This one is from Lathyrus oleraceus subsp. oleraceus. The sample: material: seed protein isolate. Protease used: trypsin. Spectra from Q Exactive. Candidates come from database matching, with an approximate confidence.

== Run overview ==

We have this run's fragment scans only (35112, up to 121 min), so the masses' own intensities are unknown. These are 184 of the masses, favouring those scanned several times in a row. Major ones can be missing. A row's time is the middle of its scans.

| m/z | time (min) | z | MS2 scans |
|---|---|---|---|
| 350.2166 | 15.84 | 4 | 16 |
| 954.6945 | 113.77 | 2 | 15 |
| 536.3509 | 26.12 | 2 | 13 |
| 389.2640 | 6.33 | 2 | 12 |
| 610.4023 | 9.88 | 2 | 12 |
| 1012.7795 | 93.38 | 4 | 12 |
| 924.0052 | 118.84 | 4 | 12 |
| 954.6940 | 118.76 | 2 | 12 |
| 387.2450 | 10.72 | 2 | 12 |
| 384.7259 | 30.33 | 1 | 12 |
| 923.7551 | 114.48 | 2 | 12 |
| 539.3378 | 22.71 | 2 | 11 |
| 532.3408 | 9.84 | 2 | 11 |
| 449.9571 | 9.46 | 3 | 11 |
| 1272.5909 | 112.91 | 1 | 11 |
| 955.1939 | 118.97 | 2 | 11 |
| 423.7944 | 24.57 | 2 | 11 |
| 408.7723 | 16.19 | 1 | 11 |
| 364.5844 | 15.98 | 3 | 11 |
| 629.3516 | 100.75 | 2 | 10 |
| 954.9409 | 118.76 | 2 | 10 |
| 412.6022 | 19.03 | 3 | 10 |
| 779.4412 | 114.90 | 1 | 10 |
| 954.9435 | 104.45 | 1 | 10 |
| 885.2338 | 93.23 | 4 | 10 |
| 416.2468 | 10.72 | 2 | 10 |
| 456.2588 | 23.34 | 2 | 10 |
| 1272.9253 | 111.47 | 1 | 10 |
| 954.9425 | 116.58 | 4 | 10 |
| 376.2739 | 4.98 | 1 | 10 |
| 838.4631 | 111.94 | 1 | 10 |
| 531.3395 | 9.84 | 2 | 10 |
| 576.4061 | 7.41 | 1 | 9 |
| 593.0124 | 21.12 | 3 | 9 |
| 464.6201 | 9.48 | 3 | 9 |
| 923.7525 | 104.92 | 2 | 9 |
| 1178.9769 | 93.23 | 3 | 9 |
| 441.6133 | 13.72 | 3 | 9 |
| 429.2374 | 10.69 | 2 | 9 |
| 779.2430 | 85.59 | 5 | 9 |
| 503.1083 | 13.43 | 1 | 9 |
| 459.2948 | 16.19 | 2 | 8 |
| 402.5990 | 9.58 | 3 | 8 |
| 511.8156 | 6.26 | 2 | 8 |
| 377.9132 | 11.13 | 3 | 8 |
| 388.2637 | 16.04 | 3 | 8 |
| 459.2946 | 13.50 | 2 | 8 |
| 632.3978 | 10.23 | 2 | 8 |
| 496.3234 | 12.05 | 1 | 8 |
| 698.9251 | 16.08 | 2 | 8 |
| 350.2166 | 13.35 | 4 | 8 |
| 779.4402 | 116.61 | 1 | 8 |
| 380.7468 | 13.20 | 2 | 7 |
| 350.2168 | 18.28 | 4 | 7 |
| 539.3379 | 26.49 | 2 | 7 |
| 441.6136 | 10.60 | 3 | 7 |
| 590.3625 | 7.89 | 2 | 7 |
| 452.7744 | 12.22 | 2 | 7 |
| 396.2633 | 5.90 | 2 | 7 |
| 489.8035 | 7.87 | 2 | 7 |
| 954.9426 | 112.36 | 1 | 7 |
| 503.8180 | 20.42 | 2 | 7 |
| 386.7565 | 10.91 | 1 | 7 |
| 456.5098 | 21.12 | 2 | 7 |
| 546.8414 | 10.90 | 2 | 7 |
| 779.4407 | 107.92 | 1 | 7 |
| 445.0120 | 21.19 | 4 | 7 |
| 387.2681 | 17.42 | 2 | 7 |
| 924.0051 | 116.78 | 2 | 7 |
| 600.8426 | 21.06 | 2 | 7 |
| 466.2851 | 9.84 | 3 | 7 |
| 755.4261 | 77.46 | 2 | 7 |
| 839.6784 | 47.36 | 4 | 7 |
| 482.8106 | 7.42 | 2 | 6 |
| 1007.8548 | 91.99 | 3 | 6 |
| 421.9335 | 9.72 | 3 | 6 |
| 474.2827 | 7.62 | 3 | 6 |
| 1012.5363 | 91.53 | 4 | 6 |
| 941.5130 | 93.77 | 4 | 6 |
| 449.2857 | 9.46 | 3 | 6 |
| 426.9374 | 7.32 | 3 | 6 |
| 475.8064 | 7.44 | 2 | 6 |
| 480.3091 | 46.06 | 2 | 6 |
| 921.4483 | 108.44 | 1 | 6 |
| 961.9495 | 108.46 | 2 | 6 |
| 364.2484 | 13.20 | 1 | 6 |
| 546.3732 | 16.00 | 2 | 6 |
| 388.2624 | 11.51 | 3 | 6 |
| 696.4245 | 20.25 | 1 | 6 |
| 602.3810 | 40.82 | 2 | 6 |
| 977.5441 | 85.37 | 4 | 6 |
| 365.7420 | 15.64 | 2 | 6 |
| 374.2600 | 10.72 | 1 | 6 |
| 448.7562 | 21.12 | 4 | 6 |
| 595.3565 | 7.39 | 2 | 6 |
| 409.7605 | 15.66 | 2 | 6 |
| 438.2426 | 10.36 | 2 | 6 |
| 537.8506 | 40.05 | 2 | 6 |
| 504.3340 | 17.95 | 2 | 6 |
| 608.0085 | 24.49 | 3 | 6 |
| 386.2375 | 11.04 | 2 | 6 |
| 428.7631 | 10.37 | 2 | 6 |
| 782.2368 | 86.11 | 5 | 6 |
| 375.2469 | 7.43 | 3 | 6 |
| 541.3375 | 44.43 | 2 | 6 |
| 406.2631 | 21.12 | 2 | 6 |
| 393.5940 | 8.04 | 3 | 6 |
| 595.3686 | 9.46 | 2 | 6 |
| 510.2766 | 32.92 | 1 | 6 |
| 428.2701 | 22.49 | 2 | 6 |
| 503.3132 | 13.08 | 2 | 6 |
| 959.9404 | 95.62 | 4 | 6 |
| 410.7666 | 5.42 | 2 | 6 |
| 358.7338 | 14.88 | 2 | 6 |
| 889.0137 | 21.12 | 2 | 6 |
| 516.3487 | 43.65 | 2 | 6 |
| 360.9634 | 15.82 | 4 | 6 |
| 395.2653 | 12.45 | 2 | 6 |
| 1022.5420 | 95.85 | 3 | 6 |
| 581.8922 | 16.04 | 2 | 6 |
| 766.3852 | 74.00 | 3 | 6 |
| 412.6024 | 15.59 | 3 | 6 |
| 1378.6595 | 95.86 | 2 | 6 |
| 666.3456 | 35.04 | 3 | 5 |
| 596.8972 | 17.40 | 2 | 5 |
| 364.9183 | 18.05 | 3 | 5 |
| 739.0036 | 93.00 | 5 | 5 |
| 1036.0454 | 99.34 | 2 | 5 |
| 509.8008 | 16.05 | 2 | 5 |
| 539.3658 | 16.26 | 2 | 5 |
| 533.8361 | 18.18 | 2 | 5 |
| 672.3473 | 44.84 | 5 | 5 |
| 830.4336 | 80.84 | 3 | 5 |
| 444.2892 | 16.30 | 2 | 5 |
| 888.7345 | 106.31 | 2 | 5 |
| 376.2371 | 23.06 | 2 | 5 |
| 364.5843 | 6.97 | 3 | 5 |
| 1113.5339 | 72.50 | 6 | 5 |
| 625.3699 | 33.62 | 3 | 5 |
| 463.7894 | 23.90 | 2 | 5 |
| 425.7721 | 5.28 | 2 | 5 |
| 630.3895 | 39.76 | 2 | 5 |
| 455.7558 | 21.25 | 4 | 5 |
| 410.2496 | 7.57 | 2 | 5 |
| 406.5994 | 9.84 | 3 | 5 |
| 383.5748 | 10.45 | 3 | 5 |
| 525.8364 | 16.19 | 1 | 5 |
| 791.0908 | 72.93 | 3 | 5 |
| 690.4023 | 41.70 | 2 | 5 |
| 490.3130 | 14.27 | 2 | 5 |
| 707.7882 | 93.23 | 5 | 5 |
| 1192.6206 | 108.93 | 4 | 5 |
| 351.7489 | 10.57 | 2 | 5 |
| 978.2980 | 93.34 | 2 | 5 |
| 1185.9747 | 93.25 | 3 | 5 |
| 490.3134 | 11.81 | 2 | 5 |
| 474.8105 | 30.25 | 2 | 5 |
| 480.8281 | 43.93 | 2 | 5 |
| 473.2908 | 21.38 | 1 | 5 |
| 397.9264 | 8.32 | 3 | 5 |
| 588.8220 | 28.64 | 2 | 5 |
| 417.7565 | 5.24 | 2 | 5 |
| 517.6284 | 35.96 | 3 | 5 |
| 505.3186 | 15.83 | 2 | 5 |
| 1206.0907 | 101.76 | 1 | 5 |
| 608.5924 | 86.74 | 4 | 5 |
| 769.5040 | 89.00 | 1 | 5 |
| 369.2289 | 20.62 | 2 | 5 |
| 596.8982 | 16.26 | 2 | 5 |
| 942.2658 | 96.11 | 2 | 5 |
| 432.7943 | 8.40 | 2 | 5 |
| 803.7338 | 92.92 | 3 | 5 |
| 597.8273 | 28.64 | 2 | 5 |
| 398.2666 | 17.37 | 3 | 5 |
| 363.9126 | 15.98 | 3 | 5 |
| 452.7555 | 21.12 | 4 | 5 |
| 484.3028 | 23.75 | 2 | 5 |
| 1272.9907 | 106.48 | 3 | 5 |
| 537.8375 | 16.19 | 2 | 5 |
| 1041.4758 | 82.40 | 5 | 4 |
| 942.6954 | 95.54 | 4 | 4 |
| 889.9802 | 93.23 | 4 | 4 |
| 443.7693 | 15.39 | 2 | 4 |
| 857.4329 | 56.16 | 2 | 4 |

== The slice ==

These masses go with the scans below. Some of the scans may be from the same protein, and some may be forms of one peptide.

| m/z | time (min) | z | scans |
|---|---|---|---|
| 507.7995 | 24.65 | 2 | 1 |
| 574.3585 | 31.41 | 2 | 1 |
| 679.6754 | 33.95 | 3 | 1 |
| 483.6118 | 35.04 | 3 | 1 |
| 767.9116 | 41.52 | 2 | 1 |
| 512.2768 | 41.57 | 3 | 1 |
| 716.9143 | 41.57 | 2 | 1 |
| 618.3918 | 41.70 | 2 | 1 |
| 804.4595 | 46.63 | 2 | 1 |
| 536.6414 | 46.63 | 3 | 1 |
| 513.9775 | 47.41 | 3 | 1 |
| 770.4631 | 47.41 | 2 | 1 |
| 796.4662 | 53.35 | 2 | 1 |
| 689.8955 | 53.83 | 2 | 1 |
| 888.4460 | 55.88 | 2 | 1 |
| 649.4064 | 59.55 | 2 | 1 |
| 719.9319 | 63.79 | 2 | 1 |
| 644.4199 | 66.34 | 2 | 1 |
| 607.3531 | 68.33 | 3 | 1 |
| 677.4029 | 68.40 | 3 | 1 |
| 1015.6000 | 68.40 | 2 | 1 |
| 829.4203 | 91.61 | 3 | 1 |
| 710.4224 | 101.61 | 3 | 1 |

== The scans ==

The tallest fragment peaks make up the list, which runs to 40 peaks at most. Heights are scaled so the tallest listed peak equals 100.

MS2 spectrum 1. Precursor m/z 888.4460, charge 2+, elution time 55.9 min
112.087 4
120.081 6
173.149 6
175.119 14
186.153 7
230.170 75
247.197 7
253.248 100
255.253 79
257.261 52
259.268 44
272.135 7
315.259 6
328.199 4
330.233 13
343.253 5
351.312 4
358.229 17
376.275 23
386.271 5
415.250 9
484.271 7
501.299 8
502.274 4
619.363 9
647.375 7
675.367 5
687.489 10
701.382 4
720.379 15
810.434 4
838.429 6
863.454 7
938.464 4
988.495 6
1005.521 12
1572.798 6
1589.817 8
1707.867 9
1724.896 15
Best hit: [+229.1629]-QGPYYC[+45.9877]GIGADK[+229.1629]
Chance of being right: 65%
Other candidates: [+229.1629]-QGPYYC[+45.9877]GLGADK[+229.1629] (confidence 20%)
These differ only by I and L, which have the same mass.
From: Glutamine synthetase root isozyme A (GS3A, P07694) (or a close relative)
Labelled peaks for the first candidate:
112.087 4 unassigned
120.081 6 unassigned
173.149 6 unassigned
175.119 14 unassigned
186.153 7 unassigned
230.170 75 intact tag
247.197 7 unassigned
253.248 100 unassigned
255.253 79 unassigned
257.261 52 unassigned
259.268 44 unassigned
272.135 7 unassigned
315.259 6 unassigned
328.199 4 unassigned
330.233 13 a1+
343.253 5 unassigned
351.312 4 unassigned
358.229 17 b1+
376.275 23 y1+
386.271 5 unassigned
415.250 9 b2+
484.271 7 unassigned
501.299 8 unassigned
502.274 4 unassigned
619.363 9 y4+
647.375 7 a4+
675.367 5 b4+
687.489 10 unassigned
701.382 4 unassigned
720.379 15 unassigned
810.434 4 a5+
838.429 6 b5+
863.454 7 unassigned
938.464 4 y7+
988.495 6 unassigned
1005.521 12 unassigned
1572.798 6 unassigned
1589.817 8 unassigned
1707.867 9 unassigned
1724.896 15 unassigned

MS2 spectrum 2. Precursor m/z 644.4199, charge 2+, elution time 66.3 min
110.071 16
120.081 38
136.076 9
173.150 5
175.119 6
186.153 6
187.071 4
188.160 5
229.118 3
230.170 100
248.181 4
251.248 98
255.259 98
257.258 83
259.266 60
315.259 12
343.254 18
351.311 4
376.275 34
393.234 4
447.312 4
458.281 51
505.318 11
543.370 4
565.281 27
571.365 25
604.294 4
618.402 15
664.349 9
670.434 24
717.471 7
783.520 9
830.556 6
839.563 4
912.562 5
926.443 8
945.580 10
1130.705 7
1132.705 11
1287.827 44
Best hit: [TMT6plex]-IDLVLQ[Deamidated]K[TMT6plex]
Chance of being right: 50%
Other candidates: [TMT6plex]-LDLVIQ[Deamidated]K[TMT6plex] (confidence 50%)
These differ only by I and L, which have the same mass.
From: Peptidase A1 domain-containing protein (KIW84_014942, A0A9D5BPB2)
Labelled peaks for the first candidate:
110.071 16 unassigned
120.081 38 unassigned
136.076 9 unassigned
173.150 5 unassigned
175.119 6 unassigned
186.153 6 unassigned
187.071 4 unassigned
188.160 5 unassigned
229.118 3 unassigned
230.170 100 intact tag
248.181 4 unassigned
251.248 98 unassigned
255.259 98 unassigned
257.258 83 unassigned
259.266 60 unassigned
315.259 12 a1+
343.254 18 b1+
351.311 4 unassigned
376.275 34 y1+
393.234 4 unassigned
447.312 4 unassigned
458.281 51 b2+
505.318 11 y2+
543.370 4 a3+
565.281 27 unassigned
571.365 25 b3+
604.294 4 unassigned
618.402 15 y3+
664.349 9 unassigned
670.434 24 b4+
717.471 7 y4+
783.520 9 b5+
830.556 6 y5+
839.563 4 unassigned
912.562 5 b6+
926.443 8 unassigned
945.580 10 y6+
1130.705 7 unassigned
1132.705 11 unassigned
1287.827 44 precursor+

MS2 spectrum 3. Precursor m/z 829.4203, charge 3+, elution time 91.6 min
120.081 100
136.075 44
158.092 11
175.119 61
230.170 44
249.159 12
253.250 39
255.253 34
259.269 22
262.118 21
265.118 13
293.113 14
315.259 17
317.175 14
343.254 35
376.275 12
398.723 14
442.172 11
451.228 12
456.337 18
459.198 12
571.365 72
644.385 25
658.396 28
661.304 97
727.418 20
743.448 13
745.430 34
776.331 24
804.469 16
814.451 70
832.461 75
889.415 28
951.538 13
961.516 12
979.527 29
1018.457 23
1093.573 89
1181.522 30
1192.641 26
Best hit: [TMT6plex]-ILDSSSFNVLYEIDGQWDR
Chance of being right: 99%
Other candidates: nothing close
From: Uncharacterized protein (KIW84_040508, A0A9D5AN37)
Labelled peaks:
120.081 100 F immonium
136.075 44 Y immonium
158.092 11 y1-NH3+
175.119 61 y1+
230.170 44 intact tag
249.159 12 unassigned
253.250 39 unassigned
255.253 34 unassigned
259.269 22 unassigned
262.118 21 internal FN
265.118 13 internal YE-CO
293.113 14 internal YE
315.259 17 a1+
317.175 14 unassigned
343.254 35 b1+
376.275 12 unassigned
398.723 14 unassigned
442.172 11 unassigned
451.228 12 unassigned
456.337 18 b2+
459.198 12 y3-NH3+
571.365 72 b3+
644.385 25 unassigned
658.396 28 b4+
661.304 97 y5+
727.418 20 b5-H2O+
743.448 13 unassigned
745.430 34 b5+
776.331 24 y6+
804.469 16 a6+
814.451 70 b6-H2O+
832.461 75 b6+
889.415 28 y7+
951.538 13 a7+
961.516 12 b7-H2O+
979.527 29 b7+
1018.457 23 y8+
1093.573 89 b8+
1181.522 30 y9+
1192.641 26 b9+

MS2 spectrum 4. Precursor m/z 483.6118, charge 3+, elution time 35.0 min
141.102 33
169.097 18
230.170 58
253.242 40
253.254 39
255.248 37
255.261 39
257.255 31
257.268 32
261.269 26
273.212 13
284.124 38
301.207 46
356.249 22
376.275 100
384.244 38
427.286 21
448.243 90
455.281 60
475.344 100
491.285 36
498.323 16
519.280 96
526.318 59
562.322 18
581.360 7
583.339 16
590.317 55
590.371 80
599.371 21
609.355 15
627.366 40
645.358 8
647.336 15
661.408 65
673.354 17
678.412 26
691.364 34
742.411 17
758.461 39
Best hit: [TMT6plex]-AM[Oxidation]AATPADVK[TMT6plex]
Chance of being right: 99%
Other candidates: nothing close
From: 17.1 kDa class II heat shock protein (HSP17.7, P19242)
Labelled peaks:
141.102 33 internal PA-CO
169.097 18 internal PA
230.170 58 intact tag
253.242 40 unassigned
253.254 39 unassigned
255.248 37 unassigned
255.261 39 unassigned
257.255 31 unassigned
257.268 32 unassigned
261.269 26 unassigned
273.212 13 a1+
284.124 38 internal PAD
301.207 46 b1+
356.249 22 unassigned
376.275 100 y1+
384.244 38 b2-CH4SO+
427.286 21 unassigned
448.243 90 b2+
455.281 60 b3-CH4SO+
475.344 100 y2+
491.285 36 a3+
498.323 16 unassigned
519.280 96 b3+
526.318 59 b4-CH4SO+
562.322 18 a4+
581.360 7 unassigned
583.339 16 unassigned
590.317 55 b4+
590.371 80 y3+
599.371 21 unassigned
609.355 15 unassigned
627.366 40 b5-CH4SO+
645.358 8 unassigned
647.336 15 unassigned
661.408 65 y4+
673.354 17 b5-H2O+
678.412 26 unassigned
691.364 34 b5+
742.411 17 unassigned
758.461 39 y5+

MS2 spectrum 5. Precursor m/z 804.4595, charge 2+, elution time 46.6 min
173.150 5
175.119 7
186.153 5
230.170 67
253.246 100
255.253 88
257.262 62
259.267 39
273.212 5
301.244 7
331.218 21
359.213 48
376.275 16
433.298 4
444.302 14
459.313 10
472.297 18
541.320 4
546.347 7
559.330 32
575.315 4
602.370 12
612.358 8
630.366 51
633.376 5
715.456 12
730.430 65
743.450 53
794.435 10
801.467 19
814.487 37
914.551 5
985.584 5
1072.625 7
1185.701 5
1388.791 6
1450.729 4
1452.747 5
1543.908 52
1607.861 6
Best hit: [TMT6plex]-EISALAPSSM[Oxidation]K[TMT6plex]
Chance of being right: 99%
Other candidates: nothing close
From: Actin (KIW84_015779, A0A9D5BRJ8)
Labelled peaks:
173.150 5 unassigned
175.119 7 unassigned
186.153 5 unassigned
230.170 67 intact tag
253.246 100 unassigned
255.253 88 unassigned
257.262 62 unassigned
259.267 39 unassigned
273.212 5 unassigned
301.244 7 unassigned
331.218 21 a1+
359.213 48 b1+
376.275 16 y1+
433.298 4 unassigned
444.302 14 a2+
459.313 10 y2-CH4SO+
472.297 18 b2+
541.320 4 b3-H2O+
546.347 7 y3-CH4SO+
559.330 32 b3+
575.315 4 unassigned
602.370 12 a4+
612.358 8 b4-H2O+
630.366 51 b4+
633.376 5 y4-CH4SO+
715.456 12 a5+
730.430 65 y5-CH4SO+
743.450 53 b5+
794.435 10 y5+
801.467 19 y6-CH4SO+
814.487 37 b6+
914.551 5 y7-CH4SO+
985.584 5 y8-CH4SO+
1072.625 7 y9-CH4SO+
1185.701 5 y10-CH4SO+
1388.791 6 unassigned
1450.729 4 unassigned
1452.747 5 unassigned
1543.908 52 unassigned
1607.861 6 unassigned

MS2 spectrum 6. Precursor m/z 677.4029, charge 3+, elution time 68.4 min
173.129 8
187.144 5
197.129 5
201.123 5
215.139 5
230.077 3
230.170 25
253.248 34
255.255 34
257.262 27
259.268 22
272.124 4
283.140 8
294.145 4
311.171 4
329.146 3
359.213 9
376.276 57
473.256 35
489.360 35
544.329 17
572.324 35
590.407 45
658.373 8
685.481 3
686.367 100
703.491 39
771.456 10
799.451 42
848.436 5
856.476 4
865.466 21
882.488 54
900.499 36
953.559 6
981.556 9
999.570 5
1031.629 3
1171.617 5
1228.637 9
Best hit: [TMT6plex]-ENVNITVGDGVLTIK[TMT6plex]
Chance of being right: 99%
Other candidates: nothing close
From: SHSP domain-containing protein (KIW84_077034, A0A9D4VZS2)
Labelled peaks:
173.129 8 internal TV-CO
187.144 5 internal IT-CO
197.129 5 internal IT-H2O
201.123 5 internal TV
215.139 5 internal IT
230.077 3 internal GDG
230.170 25 intact tag
253.248 34 unassigned
255.255 34 unassigned
257.262 27 unassigned
259.268 22 unassigned
272.124 4 internal VGD
283.140 8 unassigned
294.145 4 unassigned
311.171 4 unassigned
329.146 3 internal VGDG
359.213 9 b1+
376.276 57 y1+
473.256 35 b2+
489.360 35 y2+
544.329 17 a3+
572.324 35 b3+
590.407 45 y3+
658.373 8 a4+
685.481 3 y4-H2O+
686.367 100 b4+
703.491 39 y4+
771.456 10 a5+
799.451 42 b5+
848.436 5 unassigned
856.476 4 unassigned
865.466 21 unassigned
882.488 54 b6-H2O+
900.499 36 b6+
953.559 6 unassigned
981.556 9 b7-H2O+
999.570 5 b7+
1031.629 3 y8+
1171.617 5 b9+
1228.637 9 b10+

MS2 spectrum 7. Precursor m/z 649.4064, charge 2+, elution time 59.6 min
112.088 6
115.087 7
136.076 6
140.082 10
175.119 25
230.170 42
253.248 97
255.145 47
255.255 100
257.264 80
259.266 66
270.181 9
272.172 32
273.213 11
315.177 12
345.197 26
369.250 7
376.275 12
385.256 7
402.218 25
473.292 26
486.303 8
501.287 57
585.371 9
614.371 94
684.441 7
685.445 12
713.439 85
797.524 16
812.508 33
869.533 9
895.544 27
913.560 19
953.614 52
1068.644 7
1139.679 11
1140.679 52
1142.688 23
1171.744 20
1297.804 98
Best hit: [TMT6plex]-DGVLVVTIPR
Chance of being right: 99%
Other candidates: nothing close
From: SHSP domain-containing protein (KIW84_077034, A0A9D4VZS2)
Labelled peaks:
112.088 6 R-NH3 immonium
115.087 7 unassigned
136.076 6 unassigned
140.082 10 unassigned
175.119 25 y1+
230.170 42 intact tag
253.248 97 unassigned
255.145 47 y2-NH3+
255.255 100 unassigned
257.264 80 unassigned
259.266 66 unassigned
270.181 9 internal GVL
272.172 32 y2+
273.213 11 unassigned
315.177 12 unassigned
345.197 26 b1+
369.250 7 internal GVLV
376.275 12 unassigned
385.256 7 y3+
402.218 25 b2+
473.292 26 a3+
486.303 8 y4+
501.287 57 b3+
585.371 9 y5+
614.371 94 b4+
684.441 7 y6+
685.445 12 a5+
713.439 85 b5+
797.524 16 y7+
812.508 33 b6+
869.533 9 unassigned
895.544 27 b7-H2O+
913.560 19 b7+
953.614 52 y9+
1068.644 7 unassigned
1139.679 11 unassigned
1140.679 52 unassigned
1142.688 23 unassigned
1171.744 20 unassigned
1297.804 98 precursor+

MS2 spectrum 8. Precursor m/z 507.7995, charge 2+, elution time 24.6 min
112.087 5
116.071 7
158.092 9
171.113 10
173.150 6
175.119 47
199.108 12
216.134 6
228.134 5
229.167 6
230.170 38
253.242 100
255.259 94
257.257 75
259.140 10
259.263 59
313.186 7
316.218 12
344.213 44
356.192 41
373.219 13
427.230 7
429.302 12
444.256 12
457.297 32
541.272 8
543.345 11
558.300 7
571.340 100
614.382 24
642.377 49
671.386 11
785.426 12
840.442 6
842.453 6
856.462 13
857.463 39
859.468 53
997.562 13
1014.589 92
Best hit: [TMT6plex]-NLNAPTR
Chance of being right: 99%
Other candidates: nothing close
From: 17.1 kDa class II heat shock protein (HSP17.7, P19242)
Labelled peaks:
112.087 5 R-NH3 immonium
116.071 7 unassigned
158.092 9 y1-NH3+
171.113 10 unassigned
173.150 6 unassigned
175.119 47 y1+
199.108 12 unassigned
216.134 6 unassigned
228.134 5 unassigned
229.167 6 unassigned
230.170 38 intact tag
253.242 100 unassigned
255.259 94 unassigned
257.257 75 unassigned
259.140 10 y2-NH3+
259.263 59 unassigned
313.186 7 unassigned
316.218 12 a1+
344.213 44 b1+
356.192 41 y3-NH3+
373.219 13 y3+
427.230 7 y4-NH3+
429.302 12 a2+
444.256 12 y4+
457.297 32 b2+
541.272 8 y5-NH3+
543.345 11 a3+
558.300 7 y5+
571.340 100 b3+
614.382 24 a4+
642.377 49 b4+
671.386 11 y6+
785.426 12 unassigned
840.442 6 unassigned
842.453 6 unassigned
856.462 13 unassigned
857.463 39 unassigned
859.468 53 unassigned
997.562 13 unassigned
1014.589 92 precursor+

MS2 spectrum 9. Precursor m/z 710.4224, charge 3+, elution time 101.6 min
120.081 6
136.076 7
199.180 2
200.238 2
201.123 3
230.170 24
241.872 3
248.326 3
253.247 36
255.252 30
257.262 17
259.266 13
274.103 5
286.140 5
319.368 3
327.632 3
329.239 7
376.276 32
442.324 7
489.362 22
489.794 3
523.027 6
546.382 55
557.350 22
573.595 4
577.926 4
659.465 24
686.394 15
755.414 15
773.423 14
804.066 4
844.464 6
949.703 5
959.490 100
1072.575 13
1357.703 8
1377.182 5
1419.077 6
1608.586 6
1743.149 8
Best hit: [TMT6plex]-VLDESADLLGDILGIK[TMT6plex]
Chance of being right: 99%
Other candidates: nothing close
From: Elongation factor-like 1 (KIW84_041018, A0A9D4X706)
Labelled peaks:
120.081 6 unassigned
136.076 7 unassigned
199.180 2 unassigned
200.238 2 unassigned
201.123 3 unassigned
230.170 24 intact tag
241.872 3 unassigned
248.326 3 unassigned
253.247 36 unassigned
255.252 30 unassigned
257.262 17 unassigned
259.266 13 unassigned
274.103 5 internal SAD
286.140 5 internal LGD
319.368 3 unassigned
327.632 3 unassigned
329.239 7 b1+
376.276 32 y1+
442.324 7 b2+
489.362 22 y2+
489.794 3 unassigned
523.027 6 unassigned
546.382 55 y3+
557.350 22 b3+
573.595 4 unassigned
577.926 4 unassigned
659.465 24 y4+
686.394 15 b4+
755.414 15 b5-H2O+
773.423 14 b5+
804.066 4 unassigned
844.464 6 b6+
949.703 5 unassigned
959.490 100 b7+
1072.575 13 b8+
1357.703 8 b11+
1377.182 5 unassigned
1419.077 6 unassigned
1608.586 6 unassigned
1743.149 8 unassigned

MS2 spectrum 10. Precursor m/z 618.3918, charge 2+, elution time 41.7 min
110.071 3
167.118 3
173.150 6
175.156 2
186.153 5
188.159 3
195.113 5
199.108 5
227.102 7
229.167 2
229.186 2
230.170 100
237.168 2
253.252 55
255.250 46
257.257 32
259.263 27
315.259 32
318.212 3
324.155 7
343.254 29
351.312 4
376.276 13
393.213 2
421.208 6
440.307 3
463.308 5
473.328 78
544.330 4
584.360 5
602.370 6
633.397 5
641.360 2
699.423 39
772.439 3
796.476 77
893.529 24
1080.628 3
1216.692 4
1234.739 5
Best hit: [TMT6plex]-LPPPEPK[TMT6plex]
Chance of being right: 98%
Other candidates: nothing close
From: 17.1 kDa class II heat shock protein (HSP17.7, P19242)
Labelled peaks:
110.071 3 unassigned
167.118 3 internal PP-CO
173.150 6 unassigned
175.156 2 unassigned
186.153 5 unassigned
188.159 3 unassigned
195.113 5 internal PP
199.108 5 internal PE-CO
227.102 7 internal PE
229.167 2 unassigned
229.186 2 unassigned
230.170 100 intact tag
237.168 2 unassigned
253.252 55 unassigned
255.250 46 unassigned
257.257 32 unassigned
259.263 27 unassigned
315.259 32 a1+
318.212 3 unassigned
324.155 7 internal PPE
343.254 29 b1+
351.312 4 unassigned
376.276 13 y1+
393.213 2 unassigned
421.208 6 internal PPPE
440.307 3 b2+
463.308 5 unassigned
473.328 78 y2+
544.330 4 unassigned
584.360 5 y3-H2O+
602.370 6 y3+
633.397 5 unassigned
641.360 2 unassigned
699.423 39 y4+
772.439 3 unassigned
796.476 77 y5+
893.529 24 y6+
1080.628 3 unassigned
1216.692 4 unassigned
1234.739 5 unassigned

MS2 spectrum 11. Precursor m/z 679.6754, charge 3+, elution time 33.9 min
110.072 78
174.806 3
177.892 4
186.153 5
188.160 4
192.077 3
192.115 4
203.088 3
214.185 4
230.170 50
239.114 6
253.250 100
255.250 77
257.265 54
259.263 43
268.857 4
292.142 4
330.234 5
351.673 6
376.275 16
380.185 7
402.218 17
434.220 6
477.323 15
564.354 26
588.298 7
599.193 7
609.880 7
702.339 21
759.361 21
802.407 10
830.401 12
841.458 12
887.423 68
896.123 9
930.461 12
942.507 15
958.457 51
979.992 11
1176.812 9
Best hit: [TMT6plex]-GDWNGAGAHTNYSTK[TMT6plex]
Chance of being right: 99%
Other candidates: nothing close
From: a variant or close relative of Glutamine synthetase root isozyme A (GS3A, P07694)
Labelled peaks:
110.072 78 H immonium
174.806 3 unassigned
177.892 4 unassigned
186.153 5 unassigned
188.160 4 unassigned
192.077 3 unassigned
192.115 4 unassigned
203.088 3 unassigned
214.185 4 unassigned
230.170 50 intact tag
239.114 6 internal HT
253.250 100 unassigned
255.250 77 unassigned
257.265 54 unassigned
259.263 43 unassigned
268.857 4 unassigned
292.142 4 unassigned
330.234 5 unassigned
351.673 6 unassigned
376.275 16 y1+
380.185 7 unassigned
402.218 17 b2+
434.220 6 unassigned
477.323 15 y2+
564.354 26 y3+
588.298 7 b3+
599.193 7 unassigned
609.880 7 unassigned
702.339 21 b4+
759.361 21 b5+
802.407 10 a6+
830.401 12 b6+
841.458 12 y5+
887.423 68 b7+
896.123 9 unassigned
930.461 12 a8+
942.507 15 y6+
958.457 51 b8+
979.992 11 unassigned
1176.812 9 unassigned

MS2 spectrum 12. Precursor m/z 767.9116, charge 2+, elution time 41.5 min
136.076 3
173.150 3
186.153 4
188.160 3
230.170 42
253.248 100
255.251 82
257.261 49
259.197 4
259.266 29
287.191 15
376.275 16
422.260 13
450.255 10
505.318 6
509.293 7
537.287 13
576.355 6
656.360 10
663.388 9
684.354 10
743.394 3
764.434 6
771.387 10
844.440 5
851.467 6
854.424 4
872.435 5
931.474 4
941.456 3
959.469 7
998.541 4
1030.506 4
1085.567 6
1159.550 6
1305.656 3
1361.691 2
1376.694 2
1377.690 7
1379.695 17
Best hit: [TMT6plex]-GYSFSTSAEK[TMT6plex]
Chance of being right: 99%
Other candidates: nothing close
From: Actin (KIW84_015779, A0A9D5BRJ8)
Labelled peaks:
136.076 3 Y immonium
173.150 3 unassigned
186.153 4 unassigned
188.160 3 unassigned
230.170 42 intact tag
253.248 100 unassigned
255.251 82 unassigned
257.261 49 unassigned
259.197 4 a1+
259.266 29 unassigned
287.191 15 b1+
376.275 16 y1+
422.260 13 a2+
450.255 10 b2+
505.318 6 y2+
509.293 7 a3+
537.287 13 b3+
576.355 6 y3+
656.360 10 a4+
663.388 9 y4+
684.354 10 b4+
743.394 3 a5+
764.434 6 y5+
771.387 10 b5+
844.440 5 a6+
851.467 6 y6+
854.424 4 b6-H2O+
872.435 5 b6+
931.474 4 a7+
941.456 3 b7-H2O+
959.469 7 b7+
998.541 4 y7+
1030.506 4 b8+
1085.567 6 y8+
1159.550 6 b9+
1305.656 3 unassigned
1361.691 2 unassigned
1376.694 2 unassigned
1377.690 7 unassigned
1379.695 17 unassigned

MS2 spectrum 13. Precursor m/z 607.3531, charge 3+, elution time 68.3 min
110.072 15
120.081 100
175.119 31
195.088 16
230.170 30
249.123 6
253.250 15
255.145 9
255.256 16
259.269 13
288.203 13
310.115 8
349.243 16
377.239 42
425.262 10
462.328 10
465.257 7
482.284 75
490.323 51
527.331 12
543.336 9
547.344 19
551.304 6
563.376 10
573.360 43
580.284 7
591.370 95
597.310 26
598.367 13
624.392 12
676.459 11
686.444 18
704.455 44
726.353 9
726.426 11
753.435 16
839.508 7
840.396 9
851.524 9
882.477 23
Best hit: [TMT6plex]-SPPIEEVIQAGVVPR
Chance of being right: 90%
Other candidates: nothing close
From: Importin subunit alpha (KIW84_030624, A0A9D5AWG7)
Labelled peaks:
110.072 15 unassigned
120.081 100 unassigned
175.119 31 y1+
195.088 16 unassigned
230.170 30 intact tag
249.123 6 unassigned
253.250 15 unassigned
255.145 9 y2-NH3+
255.256 16 unassigned
259.269 13 unassigned
288.203 13 unassigned
310.115 8 unassigned
349.243 16 unassigned
377.239 42 unassigned
425.262 10 unassigned
462.328 10 unassigned
465.257 7 unassigned
482.284 75 unassigned
490.323 51 unassigned
527.331 12 y5+
543.336 9 unassigned
547.344 19 unassigned
551.304 6 unassigned
563.376 10 unassigned
573.360 43 unassigned
580.284 7 unassigned
591.370 95 unassigned
597.310 26 unassigned
598.367 13 y6+
624.392 12 b4+
676.459 11 unassigned
686.444 18 unassigned
704.455 44 unassigned
726.353 9 unassigned
726.426 11 y7+
753.435 16 b5+
839.508 7 y8+
840.396 9 unassigned
851.524 9 unassigned
882.477 23 b6+

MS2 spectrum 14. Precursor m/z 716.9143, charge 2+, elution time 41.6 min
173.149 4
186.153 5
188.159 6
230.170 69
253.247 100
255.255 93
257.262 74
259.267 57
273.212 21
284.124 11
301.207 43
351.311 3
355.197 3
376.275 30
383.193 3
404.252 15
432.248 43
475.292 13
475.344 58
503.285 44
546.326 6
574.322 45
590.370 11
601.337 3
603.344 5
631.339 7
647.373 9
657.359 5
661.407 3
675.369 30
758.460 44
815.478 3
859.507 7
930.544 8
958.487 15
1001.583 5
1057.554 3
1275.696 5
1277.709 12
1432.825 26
Against scan 4, this peptide measures about 16.00 Da lighter. Recurring here: that scan's b1+, y1+, y2+, y3+, y4+ and y5+. Shifted by that mass: scan 4's b2+ to 432.248, b3+ to 503.285, b4+ to 574.322, b5+ to 675.369.
Best hit: [TMT6plex]-AMAATPADVK[TMT6plex]
Chance of being right: 99%
Other candidates: nothing close
From: 17.1 kDa class II heat shock protein (HSP17.7, P19242)
Labelled peaks:
173.149 4 unassigned
186.153 5 unassigned
188.159 6 unassigned
230.170 69 intact tag
253.247 100 unassigned
255.255 93 unassigned
257.262 74 unassigned
259.267 57 unassigned
273.212 21 a1+
284.124 11 internal PAD
301.207 43 b1+
351.311 3 unassigned
355.197 3 unassigned
376.275 30 y1+
383.193 3 internal PADV
404.252 15 a2+
432.248 43 b2+
475.292 13 a3+
475.344 58 y2+
503.285 44 b3+
546.326 6 a4+
574.322 45 b4+
590.370 11 y3+
601.337 3 unassigned
603.344 5 unassigned
631.339 7 unassigned
647.373 9 a5+
657.359 5 b5-H2O+
661.407 3 y4+
675.369 30 b5+
758.460 44 y5+
815.478 3 unassigned
859.507 7 y6+
930.544 8 y7+
958.487 15 b8+
1001.583 5 y8+
1057.554 3 b9+
1275.696 5 unassigned
1277.709 12 unassigned
1432.825 26 precursor+

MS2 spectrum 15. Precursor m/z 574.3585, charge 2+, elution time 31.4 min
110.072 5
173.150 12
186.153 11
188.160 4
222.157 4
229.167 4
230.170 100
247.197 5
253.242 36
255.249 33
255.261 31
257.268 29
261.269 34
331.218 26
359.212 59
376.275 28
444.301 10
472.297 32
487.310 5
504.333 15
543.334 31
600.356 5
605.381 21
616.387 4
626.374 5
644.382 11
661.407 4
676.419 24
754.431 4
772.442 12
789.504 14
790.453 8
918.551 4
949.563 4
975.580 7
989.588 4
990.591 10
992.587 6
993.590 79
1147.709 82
Best hit: [TMT6plex]-ELAASAK[TMT6plex]
Chance of being right: 40%
Other candidates: none of these (confidence 60%)
From: DNA mismatch repair proteins mutS family domain-containing protein (KIW84_021925, A0A9D5B4M5), if the peptide is right
Labelled peaks:
110.072 5 unassigned
173.150 12 unassigned
186.153 11 unassigned
188.160 4 unassigned
222.157 4 unassigned
229.167 4 unassigned
230.170 100 intact tag
247.197 5 unassigned
253.242 36 unassigned
255.249 33 unassigned
255.261 31 unassigned
257.268 29 unassigned
261.269 34 unassigned
331.218 26 a1+
359.212 59 b1+
376.275 28 y1+
444.301 10 a2+
472.297 32 b2+
487.310 5 unassigned
504.333 15 unassigned
543.334 31 b3+
600.356 5 unassigned
605.381 21 y4+
616.387 4 unassigned
626.374 5 unassigned
644.382 11 unassigned
661.407 4 unassigned
676.419 24 y5+
754.431 4 b6-H2O+
772.442 12 b6+
789.504 14 y6+
790.453 8 unassigned
918.551 4 unassigned
949.563 4 unassigned
975.580 7 unassigned
989.588 4 unassigned
990.591 10 unassigned
992.587 6 unassigned
993.590 79 unassigned
1147.709 82 precursor+

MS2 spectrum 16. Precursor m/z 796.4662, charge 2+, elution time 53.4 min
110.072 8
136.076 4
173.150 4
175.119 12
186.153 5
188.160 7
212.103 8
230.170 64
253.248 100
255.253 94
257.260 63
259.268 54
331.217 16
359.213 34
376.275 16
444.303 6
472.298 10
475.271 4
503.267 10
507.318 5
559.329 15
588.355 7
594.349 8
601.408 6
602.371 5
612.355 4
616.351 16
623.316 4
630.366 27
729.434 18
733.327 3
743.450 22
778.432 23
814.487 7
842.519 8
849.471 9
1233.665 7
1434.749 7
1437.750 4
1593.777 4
Relative to scan 5, this peptide measures about 15.99 Da lighter. The peaks in common include that scan's b1+, b2+, b3+, b4+, b5+, b6+ and y1+. Shifted by that mass: that scan's y5+ to 778.432.
Best hit: [TMT6plex]-EISALAPSSMK[TMT6plex]
Chance of being right: 90%
Other candidates: nothing close
From: Actin (KIW84_015779, A0A9D5BRJ8)
Labelled peaks:
110.072 8 unassigned
136.076 4 unassigned
173.150 4 unassigned
175.119 12 unassigned
186.153 5 unassigned
188.160 7 unassigned
212.103 8 unassigned
230.170 64 intact tag
253.248 100 unassigned
255.253 94 unassigned
257.260 63 unassigned
259.268 54 unassigned
331.217 16 a1+
359.213 34 b1+
376.275 16 y1+
444.303 6 a2+
472.298 10 b2+
475.271 4 unassigned
503.267 10 unassigned
507.318 5 y2+
559.329 15 b3+
588.355 7 unassigned
594.349 8 y3+
601.408 6 unassigned
602.371 5 a4+
612.355 4 b4-H2O+
616.351 16 unassigned
623.316 4 unassigned
630.366 27 b4+
729.434 18 unassigned
733.327 3 unassigned
743.450 22 b5+
778.432 23 y5+
814.487 7 b6+
842.519 8 unassigned
849.471 9 y6+
1233.665 7 unassigned
1434.749 7 unassigned
1437.750 4 unassigned
1593.777 4 unassigned
Another precursor seems to contribute: [TMT6plex]-EGSLLLPNYNSR, charge 2, m/z 796.44; its peaks: 175.119 y1+, 503.267 b3+, 616.351 b4+, 729.434 b5+, 842.519 b6+, 1233.665 y11+

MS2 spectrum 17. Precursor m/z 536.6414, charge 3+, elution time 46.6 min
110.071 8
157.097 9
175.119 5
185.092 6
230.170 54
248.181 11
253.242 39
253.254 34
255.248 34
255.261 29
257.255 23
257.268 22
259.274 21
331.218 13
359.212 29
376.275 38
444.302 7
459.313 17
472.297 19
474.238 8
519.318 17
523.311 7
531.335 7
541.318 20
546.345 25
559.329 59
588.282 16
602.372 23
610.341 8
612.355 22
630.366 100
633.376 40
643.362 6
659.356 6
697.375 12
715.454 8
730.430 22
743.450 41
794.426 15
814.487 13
Same neutral mass as scan 5, at another charge and at about the same time. Shared peaks include that scan's b1+, b2+, b3+, b4+, b5+, b6+, y1+ and y5+.
Best hit: [TMT6plex]-EISALAPSSM[Oxidation]K[TMT6plex]
Chance of being right: 99%
Other candidates: nothing close
From: Actin (KIW84_015779, A0A9D5BRJ8)
Labelled peaks:
110.071 8 unassigned
157.097 9 internal PS-CO
175.119 5 unassigned
185.092 6 internal PS
230.170 54 intact tag
248.181 11 unassigned
253.242 39 unassigned
253.254 34 unassigned
255.248 34 unassigned
255.261 29 unassigned
257.255 23 unassigned
257.268 22 unassigned
259.274 21 unassigned
331.218 13 a1+
359.212 29 b1+
376.275 38 y1+
444.302 7 a2+
459.313 17 y2-CH4SO+
472.297 19 b2+
474.238 8 unassigned
519.318 17 unassigned
523.311 7 y2+
531.335 7 a3+
541.318 20 b3-H2O+
546.345 25 y3-CH4SO+
559.329 59 b3+
588.282 16 unassigned
602.372 23 a4+
610.341 8 y3+
612.355 22 b4-H2O+
630.366 100 b4+
633.376 40 y4-CH4SO+
643.362 6 unassigned
659.356 6 unassigned
697.375 12 y4+
715.454 8 a5+
730.430 22 y5-CH4SO+
743.450 41 b5+
794.426 15 y5+
814.487 13 b6+

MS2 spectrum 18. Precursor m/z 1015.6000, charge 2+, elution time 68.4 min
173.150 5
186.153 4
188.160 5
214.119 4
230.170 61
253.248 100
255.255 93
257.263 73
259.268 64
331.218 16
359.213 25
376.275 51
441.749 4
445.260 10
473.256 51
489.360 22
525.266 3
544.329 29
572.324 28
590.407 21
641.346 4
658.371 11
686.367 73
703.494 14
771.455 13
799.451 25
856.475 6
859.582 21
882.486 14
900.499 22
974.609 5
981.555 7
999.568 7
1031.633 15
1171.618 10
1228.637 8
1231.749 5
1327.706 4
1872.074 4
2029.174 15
Same neutral mass as scan 6, at another charge and at about the same time. The peaks in common include that scan's b7+, b9+, b10+, y1+, y2+, y3+, y4+ and y8+.
Best hit: [TMT6plex]-ENVNITVGDGVLTIK[TMT6plex]
Chance of being right: 99%
Other candidates: nothing close
From: SHSP domain-containing protein (KIW84_077034, A0A9D4VZS2)
Labelled peaks:
173.150 5 unassigned
186.153 4 unassigned
188.160 5 unassigned
214.119 4 internal NV
230.170 61 intact tag
253.248 100 unassigned
255.255 93 unassigned
257.263 73 unassigned
259.268 64 unassigned
331.218 16 a1+
359.213 25 b1+
376.275 51 y1+
441.749 4 unassigned
445.260 10 a2+
473.256 51 b2+
489.360 22 y2+
525.266 3 unassigned
544.329 29 a3+
572.324 28 b3+
590.407 21 y3+
641.346 4 unassigned
658.371 11 a4+
686.367 73 b4+
703.494 14 y4+
771.455 13 a5+
799.451 25 b5+
856.475 6 unassigned
859.582 21 y6+
882.486 14 b6-H2O+
900.499 22 b6+
974.609 5 y7+
981.555 7 b7-H2O+
999.568 7 b7+
1031.633 15 y8+
1171.618 10 b9+
1228.637 8 b10+
1231.749 5 y10+
1327.706 4 b11+
1872.074 4 unassigned
2029.174 15 unassigned

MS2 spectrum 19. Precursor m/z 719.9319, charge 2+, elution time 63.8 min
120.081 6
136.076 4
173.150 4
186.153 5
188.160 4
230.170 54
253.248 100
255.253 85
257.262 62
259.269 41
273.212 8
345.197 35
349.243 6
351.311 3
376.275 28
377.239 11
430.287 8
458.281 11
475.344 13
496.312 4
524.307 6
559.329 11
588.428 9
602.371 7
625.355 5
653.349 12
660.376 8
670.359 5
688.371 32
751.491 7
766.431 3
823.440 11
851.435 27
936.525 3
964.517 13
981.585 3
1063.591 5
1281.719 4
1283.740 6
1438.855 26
Best hit: [TMT6plex]-DLTEYLVK[TMT6plex]
Chance of being right: 99%
Other candidates: nothing close
From: Actin (KIW84_015779, A0A9D5BRJ8)
Labelled peaks:
120.081 6 unassigned
136.076 4 Y immonium
173.150 4 unassigned
186.153 5 unassigned
188.160 4 unassigned
230.170 54 intact tag
253.248 100 unassigned
255.253 85 unassigned
257.262 62 unassigned
259.269 41 unassigned
273.212 8 unassigned
345.197 35 b1+
349.243 6 unassigned
351.311 3 unassigned
376.275 28 y1+
377.239 11 unassigned
430.287 8 a2+
458.281 11 b2+
475.344 13 y2+
496.312 4 unassigned
524.307 6 unassigned
559.329 11 b3+
588.428 9 y3+
602.371 7 unassigned
625.355 5 unassigned
653.349 12 unassigned
660.376 8 a4+
670.359 5 b4-H2O+
688.371 32 b4+
751.491 7 y4+
766.431 3 unassigned
823.440 11 a5+
851.435 27 b5+
936.525 3 a6+
964.517 13 b6+
981.585 3 y6+
1063.591 5 b7+
1281.719 4 unassigned
1283.740 6 unassigned
1438.855 26 precursor+

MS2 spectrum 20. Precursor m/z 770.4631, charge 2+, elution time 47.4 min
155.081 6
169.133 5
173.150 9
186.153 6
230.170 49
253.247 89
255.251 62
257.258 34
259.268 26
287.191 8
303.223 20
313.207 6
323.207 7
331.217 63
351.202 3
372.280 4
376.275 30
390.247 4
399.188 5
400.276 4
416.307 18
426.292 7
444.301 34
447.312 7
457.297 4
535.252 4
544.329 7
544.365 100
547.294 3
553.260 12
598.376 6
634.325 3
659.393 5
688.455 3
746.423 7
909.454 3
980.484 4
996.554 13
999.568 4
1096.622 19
Best hit: [TMT6plex]-TLPGPVSDPAK[TMT6plex]
Chance of being right: 99%
Other candidates: nothing close
From: Glutamine synthetase root isozyme A (GS3A, P07694) (or a close relative)
Labelled peaks:
155.081 6 internal PG
169.133 5 unassigned
173.150 9 unassigned
186.153 6 unassigned
230.170 49 intact tag
253.247 89 unassigned
255.251 62 unassigned
257.258 34 unassigned
259.268 26 unassigned
287.191 8 unassigned
303.223 20 a1+
313.207 6 unassigned
323.207 7 unassigned
331.217 63 b1+
351.202 3 internal PGPV
372.280 4 unassigned
376.275 30 y1+
390.247 4 unassigned
399.188 5 internal PVSD
400.276 4 unassigned
416.307 18 a2+
426.292 7 b2-H2O+
444.301 34 b2+
447.312 7 y2+
457.297 4 unassigned
535.252 4 unassigned
544.329 7 unassigned
544.365 100 y3+
547.294 3 unassigned
553.260 12 internal PGPVSD
598.376 6 b4+
634.325 3 unassigned
659.393 5 y4+
688.455 3 unassigned
746.423 7 y5+
909.454 3 unassigned
980.484 4 unassigned
996.554 13 b8+
999.568 4 y8+
1096.622 19 y9+
Another precursor seems to contribute: [TMT6plex]-TSESAFGAAIK[TMT6plex], charge 2, m/z 770.44; its peaks: 547.294 b3+, 634.325 b4+, 688.455 y5+, 909.454 b7+, 980.484 b8+

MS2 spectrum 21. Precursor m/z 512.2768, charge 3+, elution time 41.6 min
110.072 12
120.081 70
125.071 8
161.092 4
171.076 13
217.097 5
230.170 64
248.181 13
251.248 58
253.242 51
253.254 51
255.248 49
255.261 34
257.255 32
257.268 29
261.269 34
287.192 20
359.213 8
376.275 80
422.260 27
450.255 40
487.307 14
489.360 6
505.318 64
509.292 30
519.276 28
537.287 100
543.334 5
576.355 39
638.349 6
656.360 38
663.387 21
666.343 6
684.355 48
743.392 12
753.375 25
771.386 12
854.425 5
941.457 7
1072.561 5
The same neutral mass as scan 12, at another charge and at about the same time. Recurring here: scan 12's b2+, b3+, b4+, b5+, y1+, y2+, y3+ and y4+.
Best hit: [TMT6plex]-GYSFSTSAEK[TMT6plex]
Chance of being right: 99%
Other candidates: nothing close
From: Actin (KIW84_015779, A0A9D5BRJ8)
Labelled peaks:
110.072 12 unassigned
120.081 70 F immonium
125.071 8 unassigned
161.092 4 unassigned
171.076 13 unassigned
217.097 5 unassigned
230.170 64 intact tag
248.181 13 unassigned
251.248 58 unassigned
253.242 51 unassigned
253.254 51 unassigned
255.248 49 unassigned
255.261 34 unassigned
257.255 32 unassigned
257.268 29 unassigned
261.269 34 unassigned
287.192 20 b1+
359.213 8 unassigned
376.275 80 y1+
422.260 27 a2+
450.255 40 b2+
487.307 14 y2-H2O+
489.360 6 unassigned
505.318 64 y2+
509.292 30 a3+
519.276 28 b3-H2O+
537.287 100 b3+
543.334 5 unassigned
576.355 39 y3+
638.349 6 unassigned
656.360 38 a4+
663.387 21 y4+
666.343 6 b4-H2O+
684.355 48 b4+
743.392 12 a5+
753.375 25 b5-H2O+
771.386 12 b5+
854.425 5 b6-H2O+
941.457 7 b7-H2O+
1072.561 5 unassigned

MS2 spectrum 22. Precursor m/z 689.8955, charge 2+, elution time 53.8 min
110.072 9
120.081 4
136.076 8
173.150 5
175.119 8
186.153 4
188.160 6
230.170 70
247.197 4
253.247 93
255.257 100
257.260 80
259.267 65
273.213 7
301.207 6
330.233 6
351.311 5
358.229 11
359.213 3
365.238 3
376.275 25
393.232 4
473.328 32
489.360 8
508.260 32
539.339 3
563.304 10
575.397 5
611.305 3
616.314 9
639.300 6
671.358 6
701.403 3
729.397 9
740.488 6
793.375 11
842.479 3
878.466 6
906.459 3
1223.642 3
Best hit: [TMT6plex]-YDMPGIPK[TMT6plex]
Chance of being right: 99%
Other candidates: nothing close
From: SHSP domain-containing protein (KIW84_077034, A0A9D4VZS2)
Labelled peaks:
110.072 9 unassigned
120.081 4 unassigned
136.076 8 Y immonium
173.150 5 unassigned
175.119 8 unassigned
186.153 4 unassigned
188.160 6 unassigned
230.170 70 intact tag
247.197 4 unassigned
253.247 93 unassigned
255.257 100 unassigned
257.260 80 unassigned
259.267 65 unassigned
273.213 7 unassigned
301.207 6 unassigned
330.233 6 unassigned
351.311 5 unassigned
358.229 11 unassigned
359.213 3 unassigned
365.238 3 a1+
376.275 25 y1+
393.232 4 b1+
473.328 32 y2+
489.360 8 unassigned
508.260 32 b2+
539.339 3 unassigned
563.304 10 unassigned
575.397 5 unassigned
611.305 3 a3+
616.314 9 unassigned
639.300 6 b3+
671.358 6 unassigned
701.403 3 unassigned
729.397 9 unassigned
740.488 6 y5+
793.375 11 b5+
842.479 3 unassigned
878.466 6 a6+
906.459 3 b6+
1223.642 3 unassigned

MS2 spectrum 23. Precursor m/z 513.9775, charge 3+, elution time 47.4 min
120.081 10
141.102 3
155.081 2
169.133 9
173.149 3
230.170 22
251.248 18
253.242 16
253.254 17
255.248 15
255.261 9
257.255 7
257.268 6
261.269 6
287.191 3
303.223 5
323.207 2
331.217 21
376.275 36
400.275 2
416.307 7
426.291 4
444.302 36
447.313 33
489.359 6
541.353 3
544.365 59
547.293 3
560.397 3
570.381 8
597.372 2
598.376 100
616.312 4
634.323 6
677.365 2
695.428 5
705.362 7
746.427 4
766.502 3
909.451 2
The same neutral mass as scan 20, in a different charge state and at about the same time. The peaks in common include that scan's b1+, b2+, b4+, y1+, y2+, y3+ and y5+.
Best hit: [TMT6plex]-TLPGPVSDPAK[TMT6plex]
Chance of being right: 99%
Other candidates: nothing close
From: Glutamine synthetase root isozyme A (GS3A, P07694) (or a close relative)
Labelled peaks:
120.081 10 unassigned
141.102 3 unassigned
155.081 2 internal PG
169.133 9 unassigned
173.149 3 unassigned
230.170 22 intact tag
251.248 18 unassigned
253.242 16 unassigned
253.254 17 unassigned
255.248 15 unassigned
255.261 9 unassigned
257.255 7 unassigned
257.268 6 unassigned
261.269 6 unassigned
287.191 3 unassigned
303.223 5 a1+
323.207 2 unassigned
331.217 21 b1+
376.275 36 y1+
400.275 2 unassigned
416.307 7 a2+
426.291 4 b2-H2O+
444.302 36 b2+
447.313 33 y2+
489.359 6 unassigned
541.353 3 b3+
544.365 59 y3+
547.293 3 unassigned
560.397 3 unassigned
570.381 8 a4+
597.372 2 unassigned
598.376 100 b4+
616.312 4 unassigned
634.323 6 unassigned
677.365 2 unassigned
695.428 5 b5+
705.362 7 unassigned
746.427 4 y5+
766.502 3 unassigned
909.451 2 unassigned

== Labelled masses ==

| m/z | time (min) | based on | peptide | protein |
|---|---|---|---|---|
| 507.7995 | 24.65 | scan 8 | [TMT6plex]-NLNAPTR | HSP17.7 |
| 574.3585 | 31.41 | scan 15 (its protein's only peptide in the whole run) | [TMT6plex]-ELAASAK[TMT6plex] (only a guess) | DNA mismatch repair proteins mutS family domain-containing protein (A0A9D5B4M5), if the peptide is right (rests on one peptide) |
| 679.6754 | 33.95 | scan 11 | [TMT6plex]-GDWNGAGAHTNYSTK[TMT6plex] | a variant or close relative of GS3A |
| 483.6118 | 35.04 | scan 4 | [TMT6plex]-AM[Oxidation]AATPADVK[TMT6plex] | HSP17.7 |
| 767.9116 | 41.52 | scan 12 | [TMT6plex]-GYSFSTSAEK[TMT6plex] | Actin (A0A9D5BRJ8) |
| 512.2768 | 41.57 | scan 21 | [TMT6plex]-GYSFSTSAEK[TMT6plex] | Actin (A0A9D5BRJ8) |
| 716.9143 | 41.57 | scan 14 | [TMT6plex]-AMAATPADVK[TMT6plex] | HSP17.7 |
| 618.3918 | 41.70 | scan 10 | [TMT6plex]-LPPPEPK[TMT6plex] | HSP17.7 |
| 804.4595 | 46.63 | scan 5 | [TMT6plex]-EISALAPSSM[Oxidation]K[TMT6plex] | Actin (A0A9D5BRJ8) |
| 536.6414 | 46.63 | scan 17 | [TMT6plex]-EISALAPSSM[Oxidation]K[TMT6plex] | Actin (A0A9D5BRJ8) |
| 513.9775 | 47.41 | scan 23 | [TMT6plex]-TLPGPVSDPAK[TMT6plex] | GS3A (or a close relative) |
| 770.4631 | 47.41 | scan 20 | [TMT6plex]-TLPGPVSDPAK[TMT6plex] | GS3A (or a close relative) |
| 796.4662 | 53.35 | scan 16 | [TMT6plex]-EISALAPSSMK[TMT6plex] | Actin (A0A9D5BRJ8) |
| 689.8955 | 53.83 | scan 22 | [TMT6plex]-YDMPGIPK[TMT6plex] | SHSP domain-containing protein (A0A9D4VZS2) |
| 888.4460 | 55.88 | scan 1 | [+229.1629]-QGPYYC[+45.9877]GIGADK[+229.1629] (I or L uncertain) | GS3A (or a close relative) |
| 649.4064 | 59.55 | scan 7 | [TMT6plex]-DGVLVVTIPR | SHSP domain-containing protein (A0A9D4VZS2) |
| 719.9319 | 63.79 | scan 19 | [TMT6plex]-DLTEYLVK[TMT6plex] | Actin (A0A9D5BRJ8) |
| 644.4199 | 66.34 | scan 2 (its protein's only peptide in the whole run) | [TMT6plex]-IDLVLQ[Deamidated]K[TMT6plex] (I or L uncertain) | Peptidase A1 domain-containing protein (A0A9D5BPB2) (rests on one peptide) |
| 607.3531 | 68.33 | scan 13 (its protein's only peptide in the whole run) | [TMT6plex]-SPPIEEVIQAGVVPR | Importin subunit alpha (A0A9D5AWG7) (rests on one peptide) |
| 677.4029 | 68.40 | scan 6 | [TMT6plex]-ENVNITVGDGVLTIK[TMT6plex] | SHSP domain-containing protein (A0A9D4VZS2) |
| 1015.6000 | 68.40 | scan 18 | [TMT6plex]-ENVNITVGDGVLTIK[TMT6plex] | SHSP domain-containing protein (A0A9D4VZS2) |
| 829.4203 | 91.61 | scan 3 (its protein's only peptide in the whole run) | [TMT6plex]-ILDSSSFNVLYEIDGQWDR | Uncharacterized protein (A0A9D5AN37) (rests on one peptide) |
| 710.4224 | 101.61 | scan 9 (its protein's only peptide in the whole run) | [TMT6plex]-VLDESADLLGDILGIK[TMT6plex] | Elongation factor-like 1 (A0A9D4X706) (rests on one peptide) |

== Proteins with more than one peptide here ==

- Scans 1, 11, 20 and 23: 3 peptides of Glutamine synthetase root isozyme A (GS3A, P07694) or of its close relatives.
- Scans 4, 8, 10 and 14: 3 peptides of 17.1 kDa class II heat shock protein (HSP17.7, P19242). These scans cover residues 25-31, 39-48 and 136-142 of its 152 residues.
- Scans 5, 12, 16, 17, 19 and 21: 3 peptides of Actin (KIW84_015779, A0A9D5BRJ8). These scans cover residues 186-193, 199-208 and 318-328 of its 377 residues.
- Scans 6, 7, 18 and 22: 3 peptides of SHSP domain-containing protein (KIW84_077034, A0A9D4VZS2). These scans cover residues 127-149 and 190-199 of its 213 residues.